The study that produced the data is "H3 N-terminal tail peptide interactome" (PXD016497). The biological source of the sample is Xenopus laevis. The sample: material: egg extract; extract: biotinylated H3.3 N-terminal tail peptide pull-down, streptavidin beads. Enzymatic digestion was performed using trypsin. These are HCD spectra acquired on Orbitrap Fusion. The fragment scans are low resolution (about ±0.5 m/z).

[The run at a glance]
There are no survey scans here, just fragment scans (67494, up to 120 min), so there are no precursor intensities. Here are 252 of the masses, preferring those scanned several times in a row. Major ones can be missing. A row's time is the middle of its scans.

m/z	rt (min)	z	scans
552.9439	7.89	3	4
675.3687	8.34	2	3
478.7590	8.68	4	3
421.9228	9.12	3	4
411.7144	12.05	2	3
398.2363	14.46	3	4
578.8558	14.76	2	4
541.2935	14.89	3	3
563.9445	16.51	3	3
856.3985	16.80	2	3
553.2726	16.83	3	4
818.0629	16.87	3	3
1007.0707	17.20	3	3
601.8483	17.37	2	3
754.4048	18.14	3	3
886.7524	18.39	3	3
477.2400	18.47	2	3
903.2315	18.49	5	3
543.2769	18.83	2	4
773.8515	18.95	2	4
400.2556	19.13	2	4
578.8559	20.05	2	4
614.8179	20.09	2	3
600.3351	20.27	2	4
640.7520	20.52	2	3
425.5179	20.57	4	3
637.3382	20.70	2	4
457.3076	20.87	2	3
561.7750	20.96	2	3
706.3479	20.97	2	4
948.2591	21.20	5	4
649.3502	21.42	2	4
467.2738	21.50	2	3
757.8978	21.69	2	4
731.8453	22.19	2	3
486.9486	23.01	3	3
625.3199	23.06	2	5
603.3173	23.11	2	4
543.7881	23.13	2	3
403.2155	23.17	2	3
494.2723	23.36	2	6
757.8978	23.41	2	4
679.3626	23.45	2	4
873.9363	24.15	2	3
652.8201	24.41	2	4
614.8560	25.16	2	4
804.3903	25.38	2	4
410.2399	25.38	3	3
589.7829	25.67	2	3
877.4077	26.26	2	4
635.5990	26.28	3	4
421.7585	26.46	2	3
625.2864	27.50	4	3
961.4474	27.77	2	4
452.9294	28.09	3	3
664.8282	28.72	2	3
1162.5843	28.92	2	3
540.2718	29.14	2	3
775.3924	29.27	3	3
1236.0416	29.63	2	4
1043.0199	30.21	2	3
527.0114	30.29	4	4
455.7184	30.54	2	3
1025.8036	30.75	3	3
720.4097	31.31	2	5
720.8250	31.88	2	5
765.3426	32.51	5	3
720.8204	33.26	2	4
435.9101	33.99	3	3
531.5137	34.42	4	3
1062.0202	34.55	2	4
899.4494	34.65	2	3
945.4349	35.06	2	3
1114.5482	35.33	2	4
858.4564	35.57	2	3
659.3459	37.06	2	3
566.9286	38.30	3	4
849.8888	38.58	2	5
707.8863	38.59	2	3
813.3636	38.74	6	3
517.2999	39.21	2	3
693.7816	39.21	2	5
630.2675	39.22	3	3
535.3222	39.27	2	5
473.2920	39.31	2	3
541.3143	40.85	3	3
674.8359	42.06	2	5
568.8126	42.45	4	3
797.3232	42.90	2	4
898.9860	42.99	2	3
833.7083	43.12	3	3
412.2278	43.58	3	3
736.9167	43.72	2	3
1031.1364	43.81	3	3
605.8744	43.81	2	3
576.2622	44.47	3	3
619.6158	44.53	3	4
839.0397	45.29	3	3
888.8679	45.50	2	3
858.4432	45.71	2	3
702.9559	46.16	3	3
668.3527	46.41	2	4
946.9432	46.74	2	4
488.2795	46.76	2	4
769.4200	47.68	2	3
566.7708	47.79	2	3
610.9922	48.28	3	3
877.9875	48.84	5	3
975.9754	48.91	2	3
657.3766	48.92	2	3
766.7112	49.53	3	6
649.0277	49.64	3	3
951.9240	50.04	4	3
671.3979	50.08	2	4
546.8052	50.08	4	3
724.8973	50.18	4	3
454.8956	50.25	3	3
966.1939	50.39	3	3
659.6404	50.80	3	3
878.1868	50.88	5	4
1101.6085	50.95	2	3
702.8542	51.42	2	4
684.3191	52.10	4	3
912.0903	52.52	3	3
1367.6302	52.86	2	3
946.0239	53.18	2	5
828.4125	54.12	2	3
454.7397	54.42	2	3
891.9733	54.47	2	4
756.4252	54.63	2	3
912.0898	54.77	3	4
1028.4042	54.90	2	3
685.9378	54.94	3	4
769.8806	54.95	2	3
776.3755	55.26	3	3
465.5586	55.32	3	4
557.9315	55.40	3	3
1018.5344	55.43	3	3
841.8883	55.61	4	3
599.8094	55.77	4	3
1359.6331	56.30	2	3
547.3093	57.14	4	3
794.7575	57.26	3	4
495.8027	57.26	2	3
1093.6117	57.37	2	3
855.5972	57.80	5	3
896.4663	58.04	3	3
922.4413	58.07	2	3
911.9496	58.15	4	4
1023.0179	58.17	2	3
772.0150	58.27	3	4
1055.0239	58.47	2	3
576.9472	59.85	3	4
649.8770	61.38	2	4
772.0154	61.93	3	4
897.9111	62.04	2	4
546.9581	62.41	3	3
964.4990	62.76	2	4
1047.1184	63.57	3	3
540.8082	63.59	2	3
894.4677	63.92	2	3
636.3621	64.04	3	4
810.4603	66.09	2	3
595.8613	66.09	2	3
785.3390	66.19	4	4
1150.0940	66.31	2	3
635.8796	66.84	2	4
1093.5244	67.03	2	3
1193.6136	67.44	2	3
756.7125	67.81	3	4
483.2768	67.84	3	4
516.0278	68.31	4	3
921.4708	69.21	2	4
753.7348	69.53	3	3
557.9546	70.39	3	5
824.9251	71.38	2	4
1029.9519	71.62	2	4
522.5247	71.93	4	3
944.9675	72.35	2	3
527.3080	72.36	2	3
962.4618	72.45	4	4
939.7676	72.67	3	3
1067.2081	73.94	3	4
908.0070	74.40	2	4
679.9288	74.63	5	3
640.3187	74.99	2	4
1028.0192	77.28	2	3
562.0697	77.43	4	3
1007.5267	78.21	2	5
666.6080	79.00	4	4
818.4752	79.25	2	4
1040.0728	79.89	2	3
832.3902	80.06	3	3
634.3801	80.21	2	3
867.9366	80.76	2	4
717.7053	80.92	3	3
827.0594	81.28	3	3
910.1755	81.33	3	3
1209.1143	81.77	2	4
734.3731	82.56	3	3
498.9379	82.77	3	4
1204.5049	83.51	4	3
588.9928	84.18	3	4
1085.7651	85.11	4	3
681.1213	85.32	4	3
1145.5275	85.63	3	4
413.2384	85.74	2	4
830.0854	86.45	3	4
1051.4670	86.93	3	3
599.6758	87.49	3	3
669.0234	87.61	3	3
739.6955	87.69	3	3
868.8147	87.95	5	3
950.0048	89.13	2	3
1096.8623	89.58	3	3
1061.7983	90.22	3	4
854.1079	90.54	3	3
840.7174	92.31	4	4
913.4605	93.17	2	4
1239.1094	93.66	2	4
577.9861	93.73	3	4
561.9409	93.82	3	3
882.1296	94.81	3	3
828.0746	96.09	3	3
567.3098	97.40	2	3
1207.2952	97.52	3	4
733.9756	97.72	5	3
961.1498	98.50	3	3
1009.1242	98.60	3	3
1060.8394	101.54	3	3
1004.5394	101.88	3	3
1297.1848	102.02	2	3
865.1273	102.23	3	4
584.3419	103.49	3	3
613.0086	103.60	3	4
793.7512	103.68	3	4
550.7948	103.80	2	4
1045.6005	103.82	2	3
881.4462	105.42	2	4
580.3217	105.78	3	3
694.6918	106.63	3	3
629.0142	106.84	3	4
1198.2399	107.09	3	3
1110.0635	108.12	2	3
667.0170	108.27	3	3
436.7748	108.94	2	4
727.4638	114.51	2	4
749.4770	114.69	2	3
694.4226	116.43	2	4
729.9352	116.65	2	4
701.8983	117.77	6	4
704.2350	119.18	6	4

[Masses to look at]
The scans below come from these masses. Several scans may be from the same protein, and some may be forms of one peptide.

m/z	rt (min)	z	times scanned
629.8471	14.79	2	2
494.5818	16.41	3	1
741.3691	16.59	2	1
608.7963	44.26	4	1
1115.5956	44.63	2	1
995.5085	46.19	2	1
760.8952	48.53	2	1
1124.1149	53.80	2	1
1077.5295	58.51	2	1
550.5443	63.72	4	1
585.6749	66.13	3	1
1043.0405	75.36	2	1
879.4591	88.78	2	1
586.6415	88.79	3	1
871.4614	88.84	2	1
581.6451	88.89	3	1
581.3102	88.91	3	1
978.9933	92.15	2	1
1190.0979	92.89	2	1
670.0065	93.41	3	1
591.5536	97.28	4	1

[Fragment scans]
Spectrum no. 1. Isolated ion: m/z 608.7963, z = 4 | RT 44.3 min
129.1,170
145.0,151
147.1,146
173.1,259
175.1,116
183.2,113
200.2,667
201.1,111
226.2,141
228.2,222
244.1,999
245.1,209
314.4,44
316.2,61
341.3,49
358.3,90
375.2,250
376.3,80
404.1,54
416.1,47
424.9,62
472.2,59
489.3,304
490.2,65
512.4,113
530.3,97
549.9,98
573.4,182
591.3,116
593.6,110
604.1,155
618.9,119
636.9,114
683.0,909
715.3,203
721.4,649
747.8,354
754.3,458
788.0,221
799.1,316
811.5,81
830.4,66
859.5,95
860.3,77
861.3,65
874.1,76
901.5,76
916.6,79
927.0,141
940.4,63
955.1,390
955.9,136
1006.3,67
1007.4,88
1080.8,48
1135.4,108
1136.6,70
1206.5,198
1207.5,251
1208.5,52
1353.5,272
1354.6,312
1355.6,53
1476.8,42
Labelled peaks: 175.1 (y(1)) | 375.2 (y(3)) | 489.3 (y(4)) | 715.3 (y(6)) | 830.4 (y(7)) | 416.1 (y(7)^2) | 618.9 (y(10)^2) | 747.8 (y(12)^2) | 955.1 (y(16)^2) | 1080.8 (y(18)^2) | 721.4 (y(18)^3) | 754.3 (y(19)^3) | 788.0 (y(20)^3) | 173.1 (b(2)) | 859.5 (b(15)^2) | 573.4 (b(15)^3) | 472.2 (y(4)-NH3) | 1476.8 (y(12)-NH3) | 145.0 (a(2)) | 244.1 (a(3)) | 358.3 (y(6)^2 or y(3)-NH3) | 683.0 (y(11)^2 or y(17)^3) | 376.3 (y(3)+i) | 490.2 (y(4)+i)
Suggested sequence: ATVDHGNDEEKFRCDLLNISR
How sure: 99%

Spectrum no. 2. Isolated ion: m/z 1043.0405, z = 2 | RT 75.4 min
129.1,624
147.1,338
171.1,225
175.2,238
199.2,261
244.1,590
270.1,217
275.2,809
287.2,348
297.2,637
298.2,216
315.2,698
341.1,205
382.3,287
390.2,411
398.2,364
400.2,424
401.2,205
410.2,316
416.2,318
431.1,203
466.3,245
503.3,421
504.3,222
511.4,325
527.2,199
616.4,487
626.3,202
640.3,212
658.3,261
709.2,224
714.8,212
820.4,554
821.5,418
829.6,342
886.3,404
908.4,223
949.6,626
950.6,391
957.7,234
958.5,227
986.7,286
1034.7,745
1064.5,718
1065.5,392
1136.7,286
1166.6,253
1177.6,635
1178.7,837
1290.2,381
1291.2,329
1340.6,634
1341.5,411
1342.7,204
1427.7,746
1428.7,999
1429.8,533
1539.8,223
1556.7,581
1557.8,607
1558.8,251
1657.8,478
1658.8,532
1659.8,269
Labelled peaks: 147.1 (y(1)) | 275.2 (y(2)) | 390.2 (y(3)) | 503.3 (y(4)) | 616.4 (y(5)) | 820.4 (y(7)) | 949.6 (y(8)) | 1064.5 (y(9)) | 1177.6 (y(10)) | 1340.6 (y(11)) | 1427.7 (y(12)) | 714.8 (y(12)^2) | 1556.7 (y(13)) | 1657.8 (y(14)) | 829.6 (y(14)^2) | 986.7 (y(18)^2) | 171.1 (b(2)) | 315.2 (b(4)) | 658.3 (b(7)) | 908.4 (b(9)) | 129.1 (y(1)-H2O) | 1539.8 (y(13)-NH3) | 297.2 (b(4)-H2O) | 410.2 (b(5)-H2O) | 640.3 (b(7)-H2O) | 400.2 (a(5)) | 950.6 (y(8)+i) | 1065.5 (y(9)+i) | 1341.5 (y(11)+i) | 1557.8 (y(13)+i) | 1658.8 (y(14)+i)
Suggested sequence: LGGSLTESYLDEGFLLDKK
How sure: 99%

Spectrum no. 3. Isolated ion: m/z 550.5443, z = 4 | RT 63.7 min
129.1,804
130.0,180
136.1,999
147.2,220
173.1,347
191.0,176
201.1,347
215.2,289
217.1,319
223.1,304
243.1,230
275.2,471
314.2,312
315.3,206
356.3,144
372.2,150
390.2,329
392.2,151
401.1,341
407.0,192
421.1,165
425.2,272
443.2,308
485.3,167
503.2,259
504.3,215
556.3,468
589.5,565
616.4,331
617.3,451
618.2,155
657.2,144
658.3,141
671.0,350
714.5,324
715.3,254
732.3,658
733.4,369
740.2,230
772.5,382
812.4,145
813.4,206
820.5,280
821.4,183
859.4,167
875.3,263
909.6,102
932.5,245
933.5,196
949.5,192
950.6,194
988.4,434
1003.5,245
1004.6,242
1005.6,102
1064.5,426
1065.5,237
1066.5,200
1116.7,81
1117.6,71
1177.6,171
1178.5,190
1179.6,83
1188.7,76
Labelled peaks: 147.2 (y(1)) | 275.2 (y(2)) | 390.2 (y(3)) | 503.2 (y(4)) | 616.4 (y(5)) | 820.5 (y(7)) | 949.5 (y(8)) | 1064.5 (y(9)) | 1177.6 (y(10)) | 589.5 (y(10)^2) | 671.0 (y(11)^2) | 714.5 (y(12)^2) | 356.3 (b(4)) | 443.2 (b(5)) | 556.3 (b(6)) | 859.4 (b(9)) | 129.1 (y(1)-H2O) | 372.2 (y(3)-H2O) | 485.3 (y(4)-H2O) | 932.5 (y(8)-NH3) | 813.4 (y(14)-H2O^2) | 425.2 (b(5)-H2O) | 136.1 (imm(Y)) | 821.4 (y(7)+i) | 1065.5 (y(9)+i)
Suggested sequence: KLGGSLTDSYLDEGFLLDKK
How sure: 99%

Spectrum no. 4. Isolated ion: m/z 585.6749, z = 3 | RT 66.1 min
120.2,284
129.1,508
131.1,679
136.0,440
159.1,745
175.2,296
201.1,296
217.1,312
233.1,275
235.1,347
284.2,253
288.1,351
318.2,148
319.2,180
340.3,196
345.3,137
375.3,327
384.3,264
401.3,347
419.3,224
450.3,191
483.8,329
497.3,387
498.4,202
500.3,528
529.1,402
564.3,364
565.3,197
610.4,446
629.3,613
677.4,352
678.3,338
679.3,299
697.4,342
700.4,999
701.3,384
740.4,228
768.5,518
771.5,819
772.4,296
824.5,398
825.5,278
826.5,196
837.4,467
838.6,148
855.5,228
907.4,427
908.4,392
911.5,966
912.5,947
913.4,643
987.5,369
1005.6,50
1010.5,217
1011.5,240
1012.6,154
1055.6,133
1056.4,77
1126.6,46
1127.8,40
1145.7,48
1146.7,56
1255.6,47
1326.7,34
Labelled peaks: 175.2 (y(1)) | 288.1 (y(2)) | 401.3 (y(3)) | 201.1 (y(3)^2) | 500.3 (y(4)) | 629.3 (y(5)) | 700.4 (y(6)) | 771.5 (y(7)) | 987.5 (y(9)) | 1145.7 (y(11)) | 384.3 (b(3)) | 497.3 (b(4)) | 610.4 (b(5)) | 697.4 (b(6)) | 768.5 (b(7)) | 855.5 (b(8)) | 1055.6 (b(10)) | 1126.6 (b(11)) | 1255.6 (b(12)) | 340.3 (b(6)-H2O^2) | 419.3 (b(8)-H2O^2) | 129.1 (a(1)) | 740.4 (a(7)) | 1326.7 (a(13)) | 701.3 (y(6)+i) | 772.4 (y(7)+i) | 1056.4 (b(10)+i)
Suggested sequence: RQVLLSASEAAEVILR
How sure: 99%

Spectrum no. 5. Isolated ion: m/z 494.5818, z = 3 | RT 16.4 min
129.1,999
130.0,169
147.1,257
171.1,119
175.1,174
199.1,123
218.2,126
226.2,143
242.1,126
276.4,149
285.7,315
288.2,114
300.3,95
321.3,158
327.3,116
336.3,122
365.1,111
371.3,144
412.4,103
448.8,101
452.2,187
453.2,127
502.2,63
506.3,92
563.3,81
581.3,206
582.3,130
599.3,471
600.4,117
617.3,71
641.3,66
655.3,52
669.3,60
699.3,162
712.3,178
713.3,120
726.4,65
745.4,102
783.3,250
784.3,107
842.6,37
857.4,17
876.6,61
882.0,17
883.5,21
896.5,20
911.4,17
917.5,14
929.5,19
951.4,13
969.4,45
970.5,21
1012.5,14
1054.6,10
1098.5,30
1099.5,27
Labelled peaks: 147.1 (y(1)) | 218.2 (y(2)) | 365.1 (y(3)) | 452.2 (y(4)) | 581.3 (y(5)) | 712.3 (y(6)) | 783.3 (y(7)) | 969.4 (y(9)) | 1098.5 (y(10)) | 199.1 (b(2)) | 699.3 (b(7)) | 129.1 (y(1)-H2O) | 563.3 (y(5)-H2O) | 883.5 (b(9)-H2O) | 171.1 (a(2)) | 784.3 (y(7)+i) | 970.5 (y(9)+i)
Suggested sequence: TPGKESVAMESFAK
How sure: 99%

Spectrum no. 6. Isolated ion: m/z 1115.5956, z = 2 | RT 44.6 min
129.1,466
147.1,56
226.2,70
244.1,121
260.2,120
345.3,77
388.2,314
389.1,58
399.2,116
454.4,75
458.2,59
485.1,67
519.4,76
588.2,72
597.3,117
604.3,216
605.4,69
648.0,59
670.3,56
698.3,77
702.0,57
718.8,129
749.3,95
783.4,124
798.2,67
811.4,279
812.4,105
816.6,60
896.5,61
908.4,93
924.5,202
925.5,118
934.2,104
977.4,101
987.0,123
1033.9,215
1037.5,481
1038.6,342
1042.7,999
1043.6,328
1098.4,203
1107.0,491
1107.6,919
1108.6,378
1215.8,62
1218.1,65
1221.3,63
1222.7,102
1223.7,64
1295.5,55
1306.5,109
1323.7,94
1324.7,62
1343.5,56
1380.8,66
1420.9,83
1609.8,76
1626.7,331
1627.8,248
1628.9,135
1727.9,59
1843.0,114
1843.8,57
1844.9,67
Labelled peaks: 147.1 (y(1)) | 260.2 (y(2)) | 388.2 (y(3)) | 604.3 (y(5)) | 597.3 (y(11)^2) | 1306.5 (y(12)) | 399.2 (b(3)) | 698.3 (b(6)) | 811.4 (b(7)) | 924.5 (b(8)) | 1037.5 (b(9)) | 1222.7 (b(11)) | 1323.7 (b(12)) | 1380.8 (b(13)) | 1626.7 (b(15)) | 1727.9 (b(16)) | 1843.0 (b(17)) | 1042.7 (b(19)^2) | 588.2 (y(11)-H2O^2) | 1609.8 (b(15)-NH3) | 129.1 (a(1)) | 670.3 (a(6)) | 783.4 (a(7)) | 896.5 (a(8)) | 1107.0 (precursor-H2O^2) | 389.1 (y(3)+i) | 605.4 (y(5)+i) | 812.4 (b(7)+i) | 925.5 (b(8)+i) | 1038.6 (b(9)+i) | 1223.7 (b(11)+i) | 1324.7 (b(12)+i) | 1627.8 (b(15)+i)
Suggested sequence: RIENANILIANTGMDTDKIK
How sure: 99%

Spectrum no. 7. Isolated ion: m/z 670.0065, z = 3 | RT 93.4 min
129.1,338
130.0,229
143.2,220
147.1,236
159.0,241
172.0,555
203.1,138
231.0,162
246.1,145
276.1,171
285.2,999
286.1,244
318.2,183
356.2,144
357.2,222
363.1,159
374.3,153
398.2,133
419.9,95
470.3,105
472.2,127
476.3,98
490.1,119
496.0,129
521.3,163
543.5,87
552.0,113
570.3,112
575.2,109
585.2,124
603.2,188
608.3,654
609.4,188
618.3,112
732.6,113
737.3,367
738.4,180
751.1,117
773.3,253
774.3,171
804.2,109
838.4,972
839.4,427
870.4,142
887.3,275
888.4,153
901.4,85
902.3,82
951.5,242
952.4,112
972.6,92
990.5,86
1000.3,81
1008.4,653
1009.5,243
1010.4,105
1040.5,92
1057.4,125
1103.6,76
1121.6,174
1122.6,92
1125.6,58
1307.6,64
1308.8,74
Labelled peaks: 147.1 (y(1)) | 246.1 (y(2)) | 374.3 (y(3)) | 521.3 (y(4)) | 608.3 (y(5)) | 737.3 (y(6)) | 838.4 (y(7)) | 419.9 (y(7)^2) | 951.5 (y(8)) | 476.3 (y(8)^2) | 1008.4 (y(9)) | 1121.6 (y(10)) | 1307.6 (y(12)) | 172.0 (b(2)) | 285.2 (b(3)) | 398.2 (b(4)) | 570.3 (b(6)) | 887.3 (b(9)) | 1057.4 (b(11)) | 129.1 (y(1)-H2O) | 356.2 (y(3)-H2O) | 357.2 (y(3)-NH3) | 990.5 (y(9)-H2O) | 1103.6 (y(10)-H2O) | 870.4 (b(9)-NH3) | 1040.5 (b(11)-NH3) | 609.4 (y(5)+i) | 738.4 (y(6)+i) | 839.4 (y(7)+i) | 888.4 (b(9)+i) | 952.4 (y(8)+i) | 1009.5 (y(9)+i) | 1122.6 (y(10)+i)
Suggested sequence: NGIIGDMGELGITESFQVK
How sure: 99%

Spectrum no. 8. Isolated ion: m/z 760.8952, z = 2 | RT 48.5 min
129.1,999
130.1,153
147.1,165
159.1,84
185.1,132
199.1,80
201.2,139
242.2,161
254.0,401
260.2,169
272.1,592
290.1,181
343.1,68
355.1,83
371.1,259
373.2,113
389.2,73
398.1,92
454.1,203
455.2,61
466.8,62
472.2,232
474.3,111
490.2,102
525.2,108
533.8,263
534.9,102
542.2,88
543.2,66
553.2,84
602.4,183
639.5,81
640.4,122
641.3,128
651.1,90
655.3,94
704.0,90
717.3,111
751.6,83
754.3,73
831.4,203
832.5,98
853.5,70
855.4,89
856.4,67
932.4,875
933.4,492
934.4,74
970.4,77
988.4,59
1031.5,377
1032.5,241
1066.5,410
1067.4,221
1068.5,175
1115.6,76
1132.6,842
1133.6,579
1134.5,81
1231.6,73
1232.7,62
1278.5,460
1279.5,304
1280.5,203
Labelled peaks: 147.1 (y(1)) | 260.2 (y(2)) | 373.2 (y(3)) | 474.3 (y(4)) | 602.4 (y(6)) | 717.3 (y(7)) | 831.4 (y(8)) | 932.4 (y(9)) | 466.8 (y(9)^2) | 1031.5 (y(10)) | 1132.6 (y(11)) | 1231.6 (y(12)) | 290.1 (b(3)) | 389.2 (b(4)) | 490.2 (b(5)) | 129.1 (y(1)-H2O) | 242.2 (y(2)-H2O) | 1115.6 (y(11)-NH3) | 185.1 (b(2)-H2O) | 272.1 (b(3)-H2O) | 371.1 (b(4)-H2O) | 472.2 (b(5)-H2O) | 832.5 (y(8)+i) | 933.4 (y(9)+i) | 1032.5 (y(10)+i) | 1133.6 (y(11)+i) | 1232.7 (y(12)+i)
Suggested sequence: DSSVTVTNDGATILK
How sure: 99%

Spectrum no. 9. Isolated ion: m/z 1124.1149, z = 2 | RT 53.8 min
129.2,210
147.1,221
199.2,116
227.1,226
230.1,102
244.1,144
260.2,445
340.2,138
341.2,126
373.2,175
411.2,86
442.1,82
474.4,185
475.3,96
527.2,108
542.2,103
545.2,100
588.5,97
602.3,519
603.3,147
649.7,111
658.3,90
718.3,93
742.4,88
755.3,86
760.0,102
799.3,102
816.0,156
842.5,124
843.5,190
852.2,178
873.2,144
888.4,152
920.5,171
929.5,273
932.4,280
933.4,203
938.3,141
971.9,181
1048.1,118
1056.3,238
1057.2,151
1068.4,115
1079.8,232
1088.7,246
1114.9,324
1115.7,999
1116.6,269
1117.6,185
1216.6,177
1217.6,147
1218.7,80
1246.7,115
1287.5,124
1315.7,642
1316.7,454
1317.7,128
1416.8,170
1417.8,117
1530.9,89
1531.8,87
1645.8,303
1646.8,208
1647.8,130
Compared with scan 8, this peptide measures about 726.44 Da heavier. Recurring here: that scan's y(1), y(2), y(3), y(4), y(6) and y(9). Shifted by that mass: that scan's b(5) to 1216.6 (b(12) here).
Labelled peaks: 147.1 (y(1)) | 260.2 (y(2)) | 373.2 (y(3)) | 474.4 (y(4)) | 602.3 (y(6)) | 932.4 (y(9)) | 227.1 (b(2)) | 340.2 (b(3)) | 842.5 (b(8)) | 929.5 (b(9)) | 1216.6 (b(12)) | 1315.7 (b(13)) | 1416.8 (b(14)) | 1530.9 (b(15)) | 1645.8 (b(16)) | 129.2 (y(1)-H2O) | 199.2 (a(2)) | 1114.9 (precursor-H2O^2) | 603.3 (y(6)+i) | 933.4 (y(9)+i) | 1217.6 (b(12)+i) | 1316.7 (b(13)+i) | 1417.8 (b(14)+i) | 1531.8 (b(15)+i) | 1646.8 (b(16)+i)
Suggested sequence: ILLSSGRDSSVTVTNDGATILK
How sure: 99%

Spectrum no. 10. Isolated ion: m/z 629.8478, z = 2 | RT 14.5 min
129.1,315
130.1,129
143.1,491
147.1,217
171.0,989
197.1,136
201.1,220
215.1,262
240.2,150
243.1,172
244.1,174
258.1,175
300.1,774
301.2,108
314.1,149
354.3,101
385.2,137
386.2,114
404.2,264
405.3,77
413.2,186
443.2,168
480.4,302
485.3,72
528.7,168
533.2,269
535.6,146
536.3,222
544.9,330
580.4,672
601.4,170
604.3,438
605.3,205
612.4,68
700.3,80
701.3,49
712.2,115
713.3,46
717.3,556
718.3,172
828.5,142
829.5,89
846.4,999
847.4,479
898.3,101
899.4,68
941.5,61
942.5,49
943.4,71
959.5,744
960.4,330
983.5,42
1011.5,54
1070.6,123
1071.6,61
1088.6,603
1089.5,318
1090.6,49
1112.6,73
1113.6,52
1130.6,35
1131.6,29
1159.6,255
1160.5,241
Labelled peaks: 147.1 (y(1)) | 404.2 (y(3)) | 533.2 (y(4)) | 604.3 (y(5)) | 717.3 (y(6)) | 846.4 (y(7)) | 959.5 (y(8)) | 480.4 (y(8)^2) | 1088.6 (y(9)) | 544.9 (y(9)^2) | 1159.6 (y(10)) | 580.4 (y(10)^2) | 171.0 (b(2)) | 300.1 (b(3)) | 413.2 (b(4)) | 983.5 (b(9)) | 1112.6 (b(10)) | 129.1 (y(1)-H2O) | 258.1 (y(2)-H2O) | 700.3 (y(6)-NH3) | 828.5 (y(7)-H2O) | 941.5 (y(8)-H2O) | 1070.6 (y(9)-H2O) | 143.1 (a(2)) | 385.2 (a(4)) | 405.3 (y(3)+i) | 605.3 (y(5)+i) | 718.3 (y(6)+i) | 829.5 (y(7)-H2O+i) | 847.4 (y(7)+i) | 960.4 (y(8)+i) | 1089.5 (y(9)+i) | 1113.6 (b(10)+i)
Suggested sequence: VAEIELAEKEK
How sure: 99%

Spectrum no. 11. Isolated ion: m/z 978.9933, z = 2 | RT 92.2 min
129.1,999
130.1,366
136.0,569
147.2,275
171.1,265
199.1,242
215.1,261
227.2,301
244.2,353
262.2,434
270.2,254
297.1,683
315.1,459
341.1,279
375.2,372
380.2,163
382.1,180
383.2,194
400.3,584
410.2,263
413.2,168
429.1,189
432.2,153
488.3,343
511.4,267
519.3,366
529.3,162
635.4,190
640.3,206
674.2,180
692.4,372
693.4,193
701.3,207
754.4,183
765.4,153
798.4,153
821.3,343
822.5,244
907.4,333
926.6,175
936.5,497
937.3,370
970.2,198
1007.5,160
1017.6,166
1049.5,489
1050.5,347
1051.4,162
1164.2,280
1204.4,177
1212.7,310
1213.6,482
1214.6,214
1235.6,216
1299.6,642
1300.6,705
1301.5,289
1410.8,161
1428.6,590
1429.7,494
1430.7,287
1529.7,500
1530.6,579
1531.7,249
Relative to scan 2, this peptide measures about 128.09 Da lighter. The peaks in common include scan 2's b(2), b(4) and y(1). Moved by the same mass: that scan's y(3) to 262.2 (y(2) here), y(4) to 375.2 (y(3) here), y(5) to 488.3 (y(4) here), y(7) to 692.4 (y(6) here), y(8) to 821.3 (y(7) here).
Labelled peaks: 147.2 (y(1)) | 262.2 (y(2)) | 375.2 (y(3)) | 488.3 (y(4)) | 635.4 (y(5)) | 692.4 (y(6)) | 821.3 (y(7)) | 936.5 (y(8)) | 1049.5 (y(9)) | 1212.7 (y(10)) | 1299.6 (y(11)) | 1428.6 (y(12)) | 1529.7 (y(13)) | 765.4 (y(13)^2) | 171.1 (b(2)) | 315.1 (b(4)) | 529.3 (b(6)) | 129.1 (y(1)-H2O) | 297.1 (b(4)-H2O) | 410.2 (b(5)-H2O) | 511.4 (b(6)-H2O) | 640.3 (b(7)-H2O) | 970.2 (precursor-H2O^2) | 136.0 (imm(Y)) | 693.4 (y(6)+i) | 937.3 (y(8)+i) | 1050.5 (y(9)+i) | 1429.7 (y(12)+i) | 1530.6 (y(13)+i)
Suggested sequence: LGGSLTESYLDEGFLLDK
How sure: 99%

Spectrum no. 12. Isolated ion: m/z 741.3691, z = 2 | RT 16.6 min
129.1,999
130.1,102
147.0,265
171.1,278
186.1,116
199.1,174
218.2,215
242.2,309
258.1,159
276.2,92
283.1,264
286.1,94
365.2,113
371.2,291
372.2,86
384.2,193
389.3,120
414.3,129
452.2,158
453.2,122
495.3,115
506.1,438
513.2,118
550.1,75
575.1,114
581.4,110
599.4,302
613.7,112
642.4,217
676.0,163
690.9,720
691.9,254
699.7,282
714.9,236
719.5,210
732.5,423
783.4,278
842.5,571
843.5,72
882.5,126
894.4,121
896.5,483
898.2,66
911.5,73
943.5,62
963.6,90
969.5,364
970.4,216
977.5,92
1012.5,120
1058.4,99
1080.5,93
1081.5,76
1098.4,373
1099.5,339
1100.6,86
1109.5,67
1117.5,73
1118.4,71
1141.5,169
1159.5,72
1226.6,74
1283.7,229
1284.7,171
The same neutral mass as scan 5, at another charge and at about the same time. Recurring here: scan 5's y(1), y(2), y(3), y(4), y(5), y(7), y(9) and y(10).
Labelled peaks: 147.0 (y(1)) | 218.2 (y(2)) | 365.2 (y(3)) | 452.2 (y(4)) | 581.4 (y(5)) | 783.4 (y(7)) | 882.5 (y(8)) | 969.5 (y(9)) | 1098.4 (y(10)) | 550.1 (y(10)^2) | 1226.6 (y(11)) | 1283.7 (y(12)) | 642.4 (y(12)^2) | 690.9 (y(13)^2) | 199.1 (b(2)) | 384.2 (b(4)) | 513.2 (b(5)) | 1117.5 (b(11)) | 129.1 (y(1)-H2O) | 1080.5 (y(10)-H2O) | 495.3 (b(5)-H2O) | 1012.5 (b(10)-H2O) | 171.1 (a(2)) | 732.5 (precursor-H2O^2) | 970.4 (y(9)+i) | 1284.7 (y(12)+i)
Suggested sequence: TPGKESVAMESFAK
How sure: 99%

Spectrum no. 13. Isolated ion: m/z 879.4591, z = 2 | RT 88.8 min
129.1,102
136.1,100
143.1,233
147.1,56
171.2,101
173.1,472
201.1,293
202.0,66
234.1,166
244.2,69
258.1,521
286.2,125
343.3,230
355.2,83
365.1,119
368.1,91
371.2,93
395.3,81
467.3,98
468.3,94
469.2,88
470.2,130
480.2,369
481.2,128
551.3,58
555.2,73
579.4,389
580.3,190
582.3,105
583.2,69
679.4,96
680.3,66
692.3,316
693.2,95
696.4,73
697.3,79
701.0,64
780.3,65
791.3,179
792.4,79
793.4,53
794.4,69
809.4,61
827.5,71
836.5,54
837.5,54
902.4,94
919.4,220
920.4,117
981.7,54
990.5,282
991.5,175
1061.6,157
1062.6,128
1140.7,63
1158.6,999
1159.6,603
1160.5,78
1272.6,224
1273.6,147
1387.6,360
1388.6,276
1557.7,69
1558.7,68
Labelled peaks: 147.1 (y(1)) | 234.1 (y(2)) | 365.1 (y(3)) | 480.2 (y(4)) | 579.4 (y(5)) | 692.3 (y(6)) | 791.3 (y(7)) | 919.4 (y(8)) | 990.5 (y(9)) | 1061.6 (y(10)) | 1158.6 (y(11)) | 1272.6 (y(12)) | 1387.6 (y(13)) | 1557.7 (y(15)) | 201.1 (b(2)) | 258.1 (b(3)) | 371.2 (b(4)) | 697.3 (b(7)) | 129.1 (y(1)-H2O) | 902.4 (y(8)-NH3) | 1140.7 (y(11)-H2O) | 582.3 (b(6)-H2O) | 679.4 (b(7)-H2O) | 173.1 (a(2)) | 343.3 (a(4)) | 481.2 (y(4)+i) | 580.3 (y(5)+i) | 693.2 (y(6)+i) | 792.4 (y(7)+i) | 920.4 (y(8)+i) | 991.5 (y(9)+i) | 1062.6 (y(10)+i) | 1159.6 (y(11)+i) | 1273.6 (y(12)+i) | 1388.6 (y(13)+i) | 1558.7 (y(15)+i)
Suggested sequence: SIGIDNPAAQVLVDMSK
How sure: 99%

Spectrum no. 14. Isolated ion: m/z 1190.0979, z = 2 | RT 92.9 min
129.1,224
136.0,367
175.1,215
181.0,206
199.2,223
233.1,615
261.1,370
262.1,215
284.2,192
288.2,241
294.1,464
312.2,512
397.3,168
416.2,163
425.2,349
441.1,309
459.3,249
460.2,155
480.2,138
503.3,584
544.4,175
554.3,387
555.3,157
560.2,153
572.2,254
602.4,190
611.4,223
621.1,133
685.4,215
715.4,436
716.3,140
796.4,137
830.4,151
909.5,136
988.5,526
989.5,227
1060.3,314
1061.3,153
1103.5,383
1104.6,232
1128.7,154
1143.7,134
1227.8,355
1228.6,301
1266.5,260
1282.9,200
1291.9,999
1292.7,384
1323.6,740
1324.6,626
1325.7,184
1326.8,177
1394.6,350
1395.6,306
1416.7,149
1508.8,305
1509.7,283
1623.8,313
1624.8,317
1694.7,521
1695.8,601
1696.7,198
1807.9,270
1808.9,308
Labelled peaks: 175.1 (y(1)) | 288.2 (y(2)) | 416.2 (y(3)) | 503.3 (y(4)) | 602.4 (y(5)) | 715.4 (y(6)) | 830.4 (y(7)) | 988.5 (y(9)) | 1103.5 (y(10)) | 1266.5 (y(11)) | 1323.6 (y(12)) | 1394.6 (y(13)) | 1508.8 (y(14)) | 1623.8 (y(15)) | 1694.7 (y(16)) | 1807.9 (y(17)) | 1060.3 (y(20)^2) | 261.1 (b(2)) | 459.3 (b(4)) | 572.2 (b(5)) | 685.4 (b(6)) | 441.1 (b(4)-H2O) | 554.3 (b(5)-H2O) | 233.1 (a(2)) | 136.0 (imm(Y)) | 555.3 (b(5)-H2O+i) | 716.3 (y(6)+i) | 989.5 (y(9)+i) | 1104.6 (y(10)+i) | 1324.6 (y(12)+i) | 1395.6 (y(13)+i) | 1509.7 (y(14)+i) | 1624.8 (y(15)+i) | 1695.8 (y(16)+i) | 1808.9 (y(17)+i)
Suggested sequence: M(+15.99)LPTIIADNAGYDSADLVSQLR
How sure: 99%

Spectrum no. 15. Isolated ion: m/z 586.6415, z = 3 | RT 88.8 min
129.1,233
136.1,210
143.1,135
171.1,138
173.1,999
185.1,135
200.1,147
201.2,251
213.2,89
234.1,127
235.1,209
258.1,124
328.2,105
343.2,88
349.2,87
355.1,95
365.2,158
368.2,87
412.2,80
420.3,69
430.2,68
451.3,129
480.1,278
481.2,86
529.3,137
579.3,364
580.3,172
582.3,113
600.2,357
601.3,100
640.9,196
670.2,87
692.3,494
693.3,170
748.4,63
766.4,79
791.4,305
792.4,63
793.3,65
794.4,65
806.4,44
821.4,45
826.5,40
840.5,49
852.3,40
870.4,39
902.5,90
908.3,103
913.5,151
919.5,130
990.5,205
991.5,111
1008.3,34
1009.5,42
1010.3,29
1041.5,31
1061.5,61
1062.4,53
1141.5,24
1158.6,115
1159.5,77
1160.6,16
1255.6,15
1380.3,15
Same neutral mass as scan 13, at another charge and at about the same time. Recurring here: scan 13's y(4), y(5), y(6), y(7), y(8), y(9), y(10) and y(11).
Labelled peaks: 234.1 (y(2)) | 365.2 (y(3)) | 480.1 (y(4)) | 579.3 (y(5)) | 692.3 (y(6)) | 791.4 (y(7)) | 919.5 (y(8)) | 990.5 (y(9)) | 1061.5 (y(10)) | 1158.6 (y(11)) | 201.2 (b(2)) | 258.1 (b(3)) | 600.2 (b(6)) | 349.2 (b(7)^2) | 420.3 (b(9)^2) | 806.4 (b(16)^2) | 129.1 (y(1)-H2O) | 902.5 (y(8)-NH3) | 451.3 (y(8)-H2O^2) | 1141.5 (y(11)-NH3) | 582.3 (b(6)-H2O) | 821.4 (b(9)-H2O) | 173.1 (a(2)) | 343.2 (a(4)) | 481.2 (y(4)+i) | 580.3 (y(5)+i) | 601.3 (b(6)+i) | 693.3 (y(6)+i) | 792.4 (y(7)+i) | 991.5 (y(9)+i) | 1159.5 (y(11)+i)
Suggested sequence: SIGIDNPAAQVLVDMSK
How sure: 99%

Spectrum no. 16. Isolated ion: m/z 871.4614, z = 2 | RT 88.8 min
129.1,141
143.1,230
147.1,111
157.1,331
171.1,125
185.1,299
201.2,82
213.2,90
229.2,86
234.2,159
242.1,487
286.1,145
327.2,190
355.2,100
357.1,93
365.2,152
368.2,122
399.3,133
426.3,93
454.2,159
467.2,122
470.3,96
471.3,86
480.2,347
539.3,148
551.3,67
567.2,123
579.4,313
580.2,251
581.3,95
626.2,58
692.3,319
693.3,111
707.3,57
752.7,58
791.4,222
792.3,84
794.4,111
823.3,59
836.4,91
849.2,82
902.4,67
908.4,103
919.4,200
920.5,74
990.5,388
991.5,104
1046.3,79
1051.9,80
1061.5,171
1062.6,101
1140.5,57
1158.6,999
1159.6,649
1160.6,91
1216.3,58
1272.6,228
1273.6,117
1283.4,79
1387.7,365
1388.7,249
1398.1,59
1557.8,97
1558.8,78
Labelled peaks: 147.1 (y(1)) | 234.2 (y(2)) | 365.2 (y(3)) | 480.2 (y(4)) | 579.4 (y(5)) | 692.3 (y(6)) | 791.4 (y(7)) | 919.4 (y(8)) | 990.5 (y(9)) | 1061.5 (y(10)) | 1158.6 (y(11)) | 1272.6 (y(12)) | 1387.7 (y(13)) | 1557.8 (y(15)) | 836.4 (y(16)^2) | 185.1 (b(2)) | 242.1 (b(3)) | 355.2 (b(4)) | 470.3 (b(5)) | 823.3 (b(9)) | 129.1 (y(1)-H2O) | 902.4 (y(8)-NH3) | 1140.5 (y(11)-H2O) | 567.2 (b(6)-NH3) | 157.1 (a(2)) | 327.2 (a(4)) | 693.3 (y(6)+i) | 792.3 (y(7)+i) | 920.5 (y(8)+i) | 991.5 (y(9)+i) | 1062.6 (y(10)+i) | 1159.6 (y(11)+i) | 1273.6 (y(12)+i) | 1388.7 (y(13)+i) | 1558.8 (y(15)+i)
Suggested sequence: AIGIDNPAAQVLVDMSK
How sure: 99%

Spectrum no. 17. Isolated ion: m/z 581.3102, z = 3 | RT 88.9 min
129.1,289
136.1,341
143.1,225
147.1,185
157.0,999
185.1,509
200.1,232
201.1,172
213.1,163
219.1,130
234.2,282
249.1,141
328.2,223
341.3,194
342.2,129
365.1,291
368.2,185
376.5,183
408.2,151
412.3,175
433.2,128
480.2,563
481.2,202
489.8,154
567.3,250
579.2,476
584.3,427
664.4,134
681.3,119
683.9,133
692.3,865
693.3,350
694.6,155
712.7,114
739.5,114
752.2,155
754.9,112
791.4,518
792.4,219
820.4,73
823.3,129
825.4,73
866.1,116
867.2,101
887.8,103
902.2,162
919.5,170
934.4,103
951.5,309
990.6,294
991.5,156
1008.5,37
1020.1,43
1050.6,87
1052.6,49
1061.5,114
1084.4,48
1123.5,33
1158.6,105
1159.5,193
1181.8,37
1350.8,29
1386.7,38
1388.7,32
Same neutral mass as scan 16, at another charge and at about the same time. Recurring here: that scan's y(4), y(5), y(6), y(7), y(8), y(9), y(10) and y(11).
Labelled peaks: 147.1 (y(1)) | 234.2 (y(2)) | 365.1 (y(3)) | 480.2 (y(4)) | 579.2 (y(5)) | 692.3 (y(6)) | 791.4 (y(7)) | 919.5 (y(8)) | 990.6 (y(9)) | 1061.5 (y(10)) | 1158.6 (y(11)) | 694.6 (y(13)^2) | 185.1 (b(2)) | 584.3 (b(6)) | 681.3 (b(7)) | 341.3 (b(7)^2) | 752.2 (b(8)) | 823.3 (b(9)) | 412.3 (b(9)^2) | 951.5 (b(10)) | 1050.6 (b(11)) | 754.9 (b(15)^2) | 129.1 (y(1)-H2O) | 567.3 (b(6)-NH3) | 664.4 (b(7)-NH3) | 934.4 (b(10)-NH3) | 157.0 (a(2)) | 481.2 (y(4)+i) | 693.3 (y(6)+i) | 792.4 (y(7)+i) | 991.5 (y(9)+i)
Suggested sequence: AIGIDNPAAQVLVDMSK
How sure: 99%

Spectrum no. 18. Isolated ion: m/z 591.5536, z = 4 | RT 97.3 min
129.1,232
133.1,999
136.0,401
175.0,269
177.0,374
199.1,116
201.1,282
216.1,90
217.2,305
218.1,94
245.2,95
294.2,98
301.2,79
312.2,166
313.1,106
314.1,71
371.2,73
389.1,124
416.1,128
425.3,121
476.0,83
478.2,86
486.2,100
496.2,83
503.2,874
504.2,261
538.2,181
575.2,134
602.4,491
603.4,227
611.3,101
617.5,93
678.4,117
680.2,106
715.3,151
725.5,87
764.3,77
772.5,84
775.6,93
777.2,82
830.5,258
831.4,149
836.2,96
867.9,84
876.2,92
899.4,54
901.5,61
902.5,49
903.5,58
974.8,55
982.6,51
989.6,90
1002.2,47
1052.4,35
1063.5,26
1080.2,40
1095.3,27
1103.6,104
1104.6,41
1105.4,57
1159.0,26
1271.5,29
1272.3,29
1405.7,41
Against scan 14, this peptide measures about 16.00 Da lighter. Shared peaks include that scan's y(1), y(3), y(4), y(5), y(6), y(7) and y(10). Moved by the same mass: scan 14's b(2) to 245.2.
Labelled peaks: 175.0 (y(1)) | 416.1 (y(3)) | 503.2 (y(4)) | 602.4 (y(5)) | 715.3 (y(6)) | 830.5 (y(7)) | 901.5 (y(8)) | 1103.6 (y(10)) | 245.2 (b(2)) | 1095.3 (b(21)^2) | 486.2 (y(4)-NH3) | 425.3 (b(4)-H2O) | 538.2 (b(5)-H2O) | 217.2 (a(2)) | 136.0 (imm(Y)) | 504.2 (y(4)+i) | 603.4 (y(5)+i) | 831.4 (y(7)+i) | 1104.6 (y(10)+i)
Suggested sequence: MLPTIIADNAGYDSADLVSQLR
How sure: 90%

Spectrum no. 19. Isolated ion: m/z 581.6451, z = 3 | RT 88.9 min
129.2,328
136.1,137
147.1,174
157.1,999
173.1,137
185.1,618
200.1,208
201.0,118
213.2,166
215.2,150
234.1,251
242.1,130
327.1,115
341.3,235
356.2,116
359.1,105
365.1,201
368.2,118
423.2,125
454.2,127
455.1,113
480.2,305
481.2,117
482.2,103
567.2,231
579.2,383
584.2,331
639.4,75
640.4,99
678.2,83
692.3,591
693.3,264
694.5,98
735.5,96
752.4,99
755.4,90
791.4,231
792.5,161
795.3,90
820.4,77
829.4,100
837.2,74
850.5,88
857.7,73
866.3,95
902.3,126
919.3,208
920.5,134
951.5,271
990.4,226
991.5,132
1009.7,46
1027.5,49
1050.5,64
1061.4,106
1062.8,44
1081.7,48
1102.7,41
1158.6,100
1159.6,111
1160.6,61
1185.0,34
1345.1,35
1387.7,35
Labelled peaks: 147.1 (y(1)) | 234.1 (y(2)) | 365.1 (y(3)) | 480.2 (y(4)) | 579.2 (y(5)) | 692.3 (y(6)) | 791.4 (y(7)) | 919.3 (y(8)) | 990.4 (y(9)) | 1061.4 (y(10)) | 1158.6 (y(11)) | 1387.7 (y(13)) | 185.1 (b(2)) | 242.1 (b(3)) | 584.2 (b(6)) | 341.3 (b(7)^2) | 752.4 (b(8)) | 951.5 (b(10)) | 1050.5 (b(11)) | 129.2 (y(1)-H2O) | 567.2 (b(6)-NH3) | 157.1 (a(2)) | 481.2 (y(4)+i) | 693.3 (y(6)+i) | 920.5 (y(8)+i) | 991.5 (y(9)+i)
Suggested sequence: AIGIDNPAAQVLVDMSK isolated at M+1
How sure: 99%

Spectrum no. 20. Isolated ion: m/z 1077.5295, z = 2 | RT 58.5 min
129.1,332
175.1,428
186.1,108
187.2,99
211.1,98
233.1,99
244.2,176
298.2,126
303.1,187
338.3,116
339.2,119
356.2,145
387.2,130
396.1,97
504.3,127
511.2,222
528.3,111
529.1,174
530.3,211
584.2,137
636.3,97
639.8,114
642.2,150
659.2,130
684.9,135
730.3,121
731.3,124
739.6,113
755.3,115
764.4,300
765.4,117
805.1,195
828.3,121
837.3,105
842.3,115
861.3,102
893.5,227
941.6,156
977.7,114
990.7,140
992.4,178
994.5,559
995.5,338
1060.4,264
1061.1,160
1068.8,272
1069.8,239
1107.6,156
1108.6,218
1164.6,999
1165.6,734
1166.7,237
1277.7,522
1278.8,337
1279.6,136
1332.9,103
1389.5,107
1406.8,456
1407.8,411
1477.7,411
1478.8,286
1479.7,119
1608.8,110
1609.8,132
Labelled peaks: 175.1 (y(1)) | 303.1 (y(2)) | 530.3 (y(4)) | 764.4 (y(6)) | 893.5 (y(7)) | 994.5 (y(8)) | 1107.6 (y(9)) | 1164.6 (y(10)) | 1277.7 (y(11)) | 1406.8 (y(12)) | 1477.7 (y(13)) | 739.6 (y(13)^2) | 1608.8 (y(14)) | 805.1 (y(14)^2) | 941.6 (y(17)^2) | 990.7 (b(19)^2) | 356.2 (b(4)-H2O) | 528.3 (b(6)-H2O) | 529.1 (b(6)-NH3) | 659.2 (b(7)-H2O) | 730.3 (b(8)-H2O) | 731.3 (b(8)-NH3) | 1068.8 (precursor-H2O^2) | 765.4 (y(6)+i) | 995.5 (y(8)+i) | 1165.6 (y(10)+i) | 1278.8 (y(11)+i) | 1407.8 (y(12)+i) | 1478.8 (y(13)+i) | 1609.8 (y(14)+i)
Suggested sequence: NGTTGDMAELGITESFQVKR
How sure: 99%

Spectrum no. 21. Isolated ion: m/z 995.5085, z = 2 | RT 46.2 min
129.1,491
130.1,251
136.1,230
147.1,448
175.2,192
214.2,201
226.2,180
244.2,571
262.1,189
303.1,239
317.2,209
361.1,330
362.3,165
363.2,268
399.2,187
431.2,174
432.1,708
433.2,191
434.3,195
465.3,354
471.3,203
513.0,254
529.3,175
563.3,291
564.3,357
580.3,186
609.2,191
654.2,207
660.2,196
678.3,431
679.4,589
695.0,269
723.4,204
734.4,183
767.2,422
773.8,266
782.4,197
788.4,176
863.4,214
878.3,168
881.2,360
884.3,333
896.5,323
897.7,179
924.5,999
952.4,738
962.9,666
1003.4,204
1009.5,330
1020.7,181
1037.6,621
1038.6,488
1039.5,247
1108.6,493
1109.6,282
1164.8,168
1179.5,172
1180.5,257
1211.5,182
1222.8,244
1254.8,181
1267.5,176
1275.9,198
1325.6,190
Labelled peaks: 147.1 (y(1)) | 262.1 (y(2)) | 363.2 (y(3)) | 609.2 (y(5)) | 767.2 (y(7)) | 881.2 (y(8)) | 952.4 (y(9)) | 399.2 (b(3)) | 924.5 (b(8)) | 1037.6 (b(9)) | 1108.6 (b(10)) | 1222.8 (b(11)) | 863.4 (y(8)-H2O) | 1020.7 (b(9)-NH3) | 129.1 (a(1)) | 896.5 (a(8)) | 1038.6 (b(9)+i) | 1109.6 (b(10)+i)
Suggested sequence: RIENANILIANTGMDTDK isolated at M+1
How sure: 99%

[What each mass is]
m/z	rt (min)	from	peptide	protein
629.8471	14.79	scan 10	VAEIELAEKEK	cct2.S
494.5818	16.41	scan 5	TPGKESVAMESFAK	cct2.S
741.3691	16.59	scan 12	TPGKESVAMESFAK	cct2.S
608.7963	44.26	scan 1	ATVDHGNDEEKFRCDLLNISR	cct2.S
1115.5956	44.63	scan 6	RIENANILIANTGMDTDKIK	cct2.S
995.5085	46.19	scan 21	RIENANILIANTGMDTDK isolated at M+1	cct2.S
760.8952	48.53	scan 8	DSSVTVTNDGATILK	a variant or close relative of cct2.S
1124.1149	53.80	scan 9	ILLSSGRDSSVTVTNDGATILK	a variant or close relative of cct2.S
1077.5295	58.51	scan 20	NGTTGDMAELGITESFQVKR	cct2.S
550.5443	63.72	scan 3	KLGGSLTDSYLDEGFLLDKK	cct2.S
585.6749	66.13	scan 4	RQVLLSASEAAEVILR	cct2.S
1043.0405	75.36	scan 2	LGGSLTESYLDEGFLLDKK	a variant or close relative of cct2.S
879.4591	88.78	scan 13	SIGIDNPAAQVLVDMSK	cct2.S
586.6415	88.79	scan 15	SIGIDNPAAQVLVDMSK	cct2.S
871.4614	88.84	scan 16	AIGIDNPAAQVLVDMSK	a variant or close relative of cct2.S
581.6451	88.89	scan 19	AIGIDNPAAQVLVDMSK isolated at M+1	a variant or close relative of cct2.S
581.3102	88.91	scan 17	AIGIDNPAAQVLVDMSK	a variant or close relative of cct2.S
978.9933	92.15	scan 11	LGGSLTESYLDEGFLLDK	a variant or close relative of cct2.S
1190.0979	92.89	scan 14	M(+15.99)LPTIIADNAGYDSADLVSQLR	cct2.S
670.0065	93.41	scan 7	NGIIGDMGELGITESFQVK	a variant or close relative of cct2.S
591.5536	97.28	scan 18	MLPTIIADNAGYDSADLVSQLR	cct2.S

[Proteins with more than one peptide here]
- Scans 1, 2, 3, 4, 5, 6, 7, 8, 9, 10, 11, 12, 13, 14, 15, 16, 17, 18, 19, 20 and 21: 16 peptides of T-complex protein 1 subunit beta (cct2.S, Q8AVB7) or of its close relatives.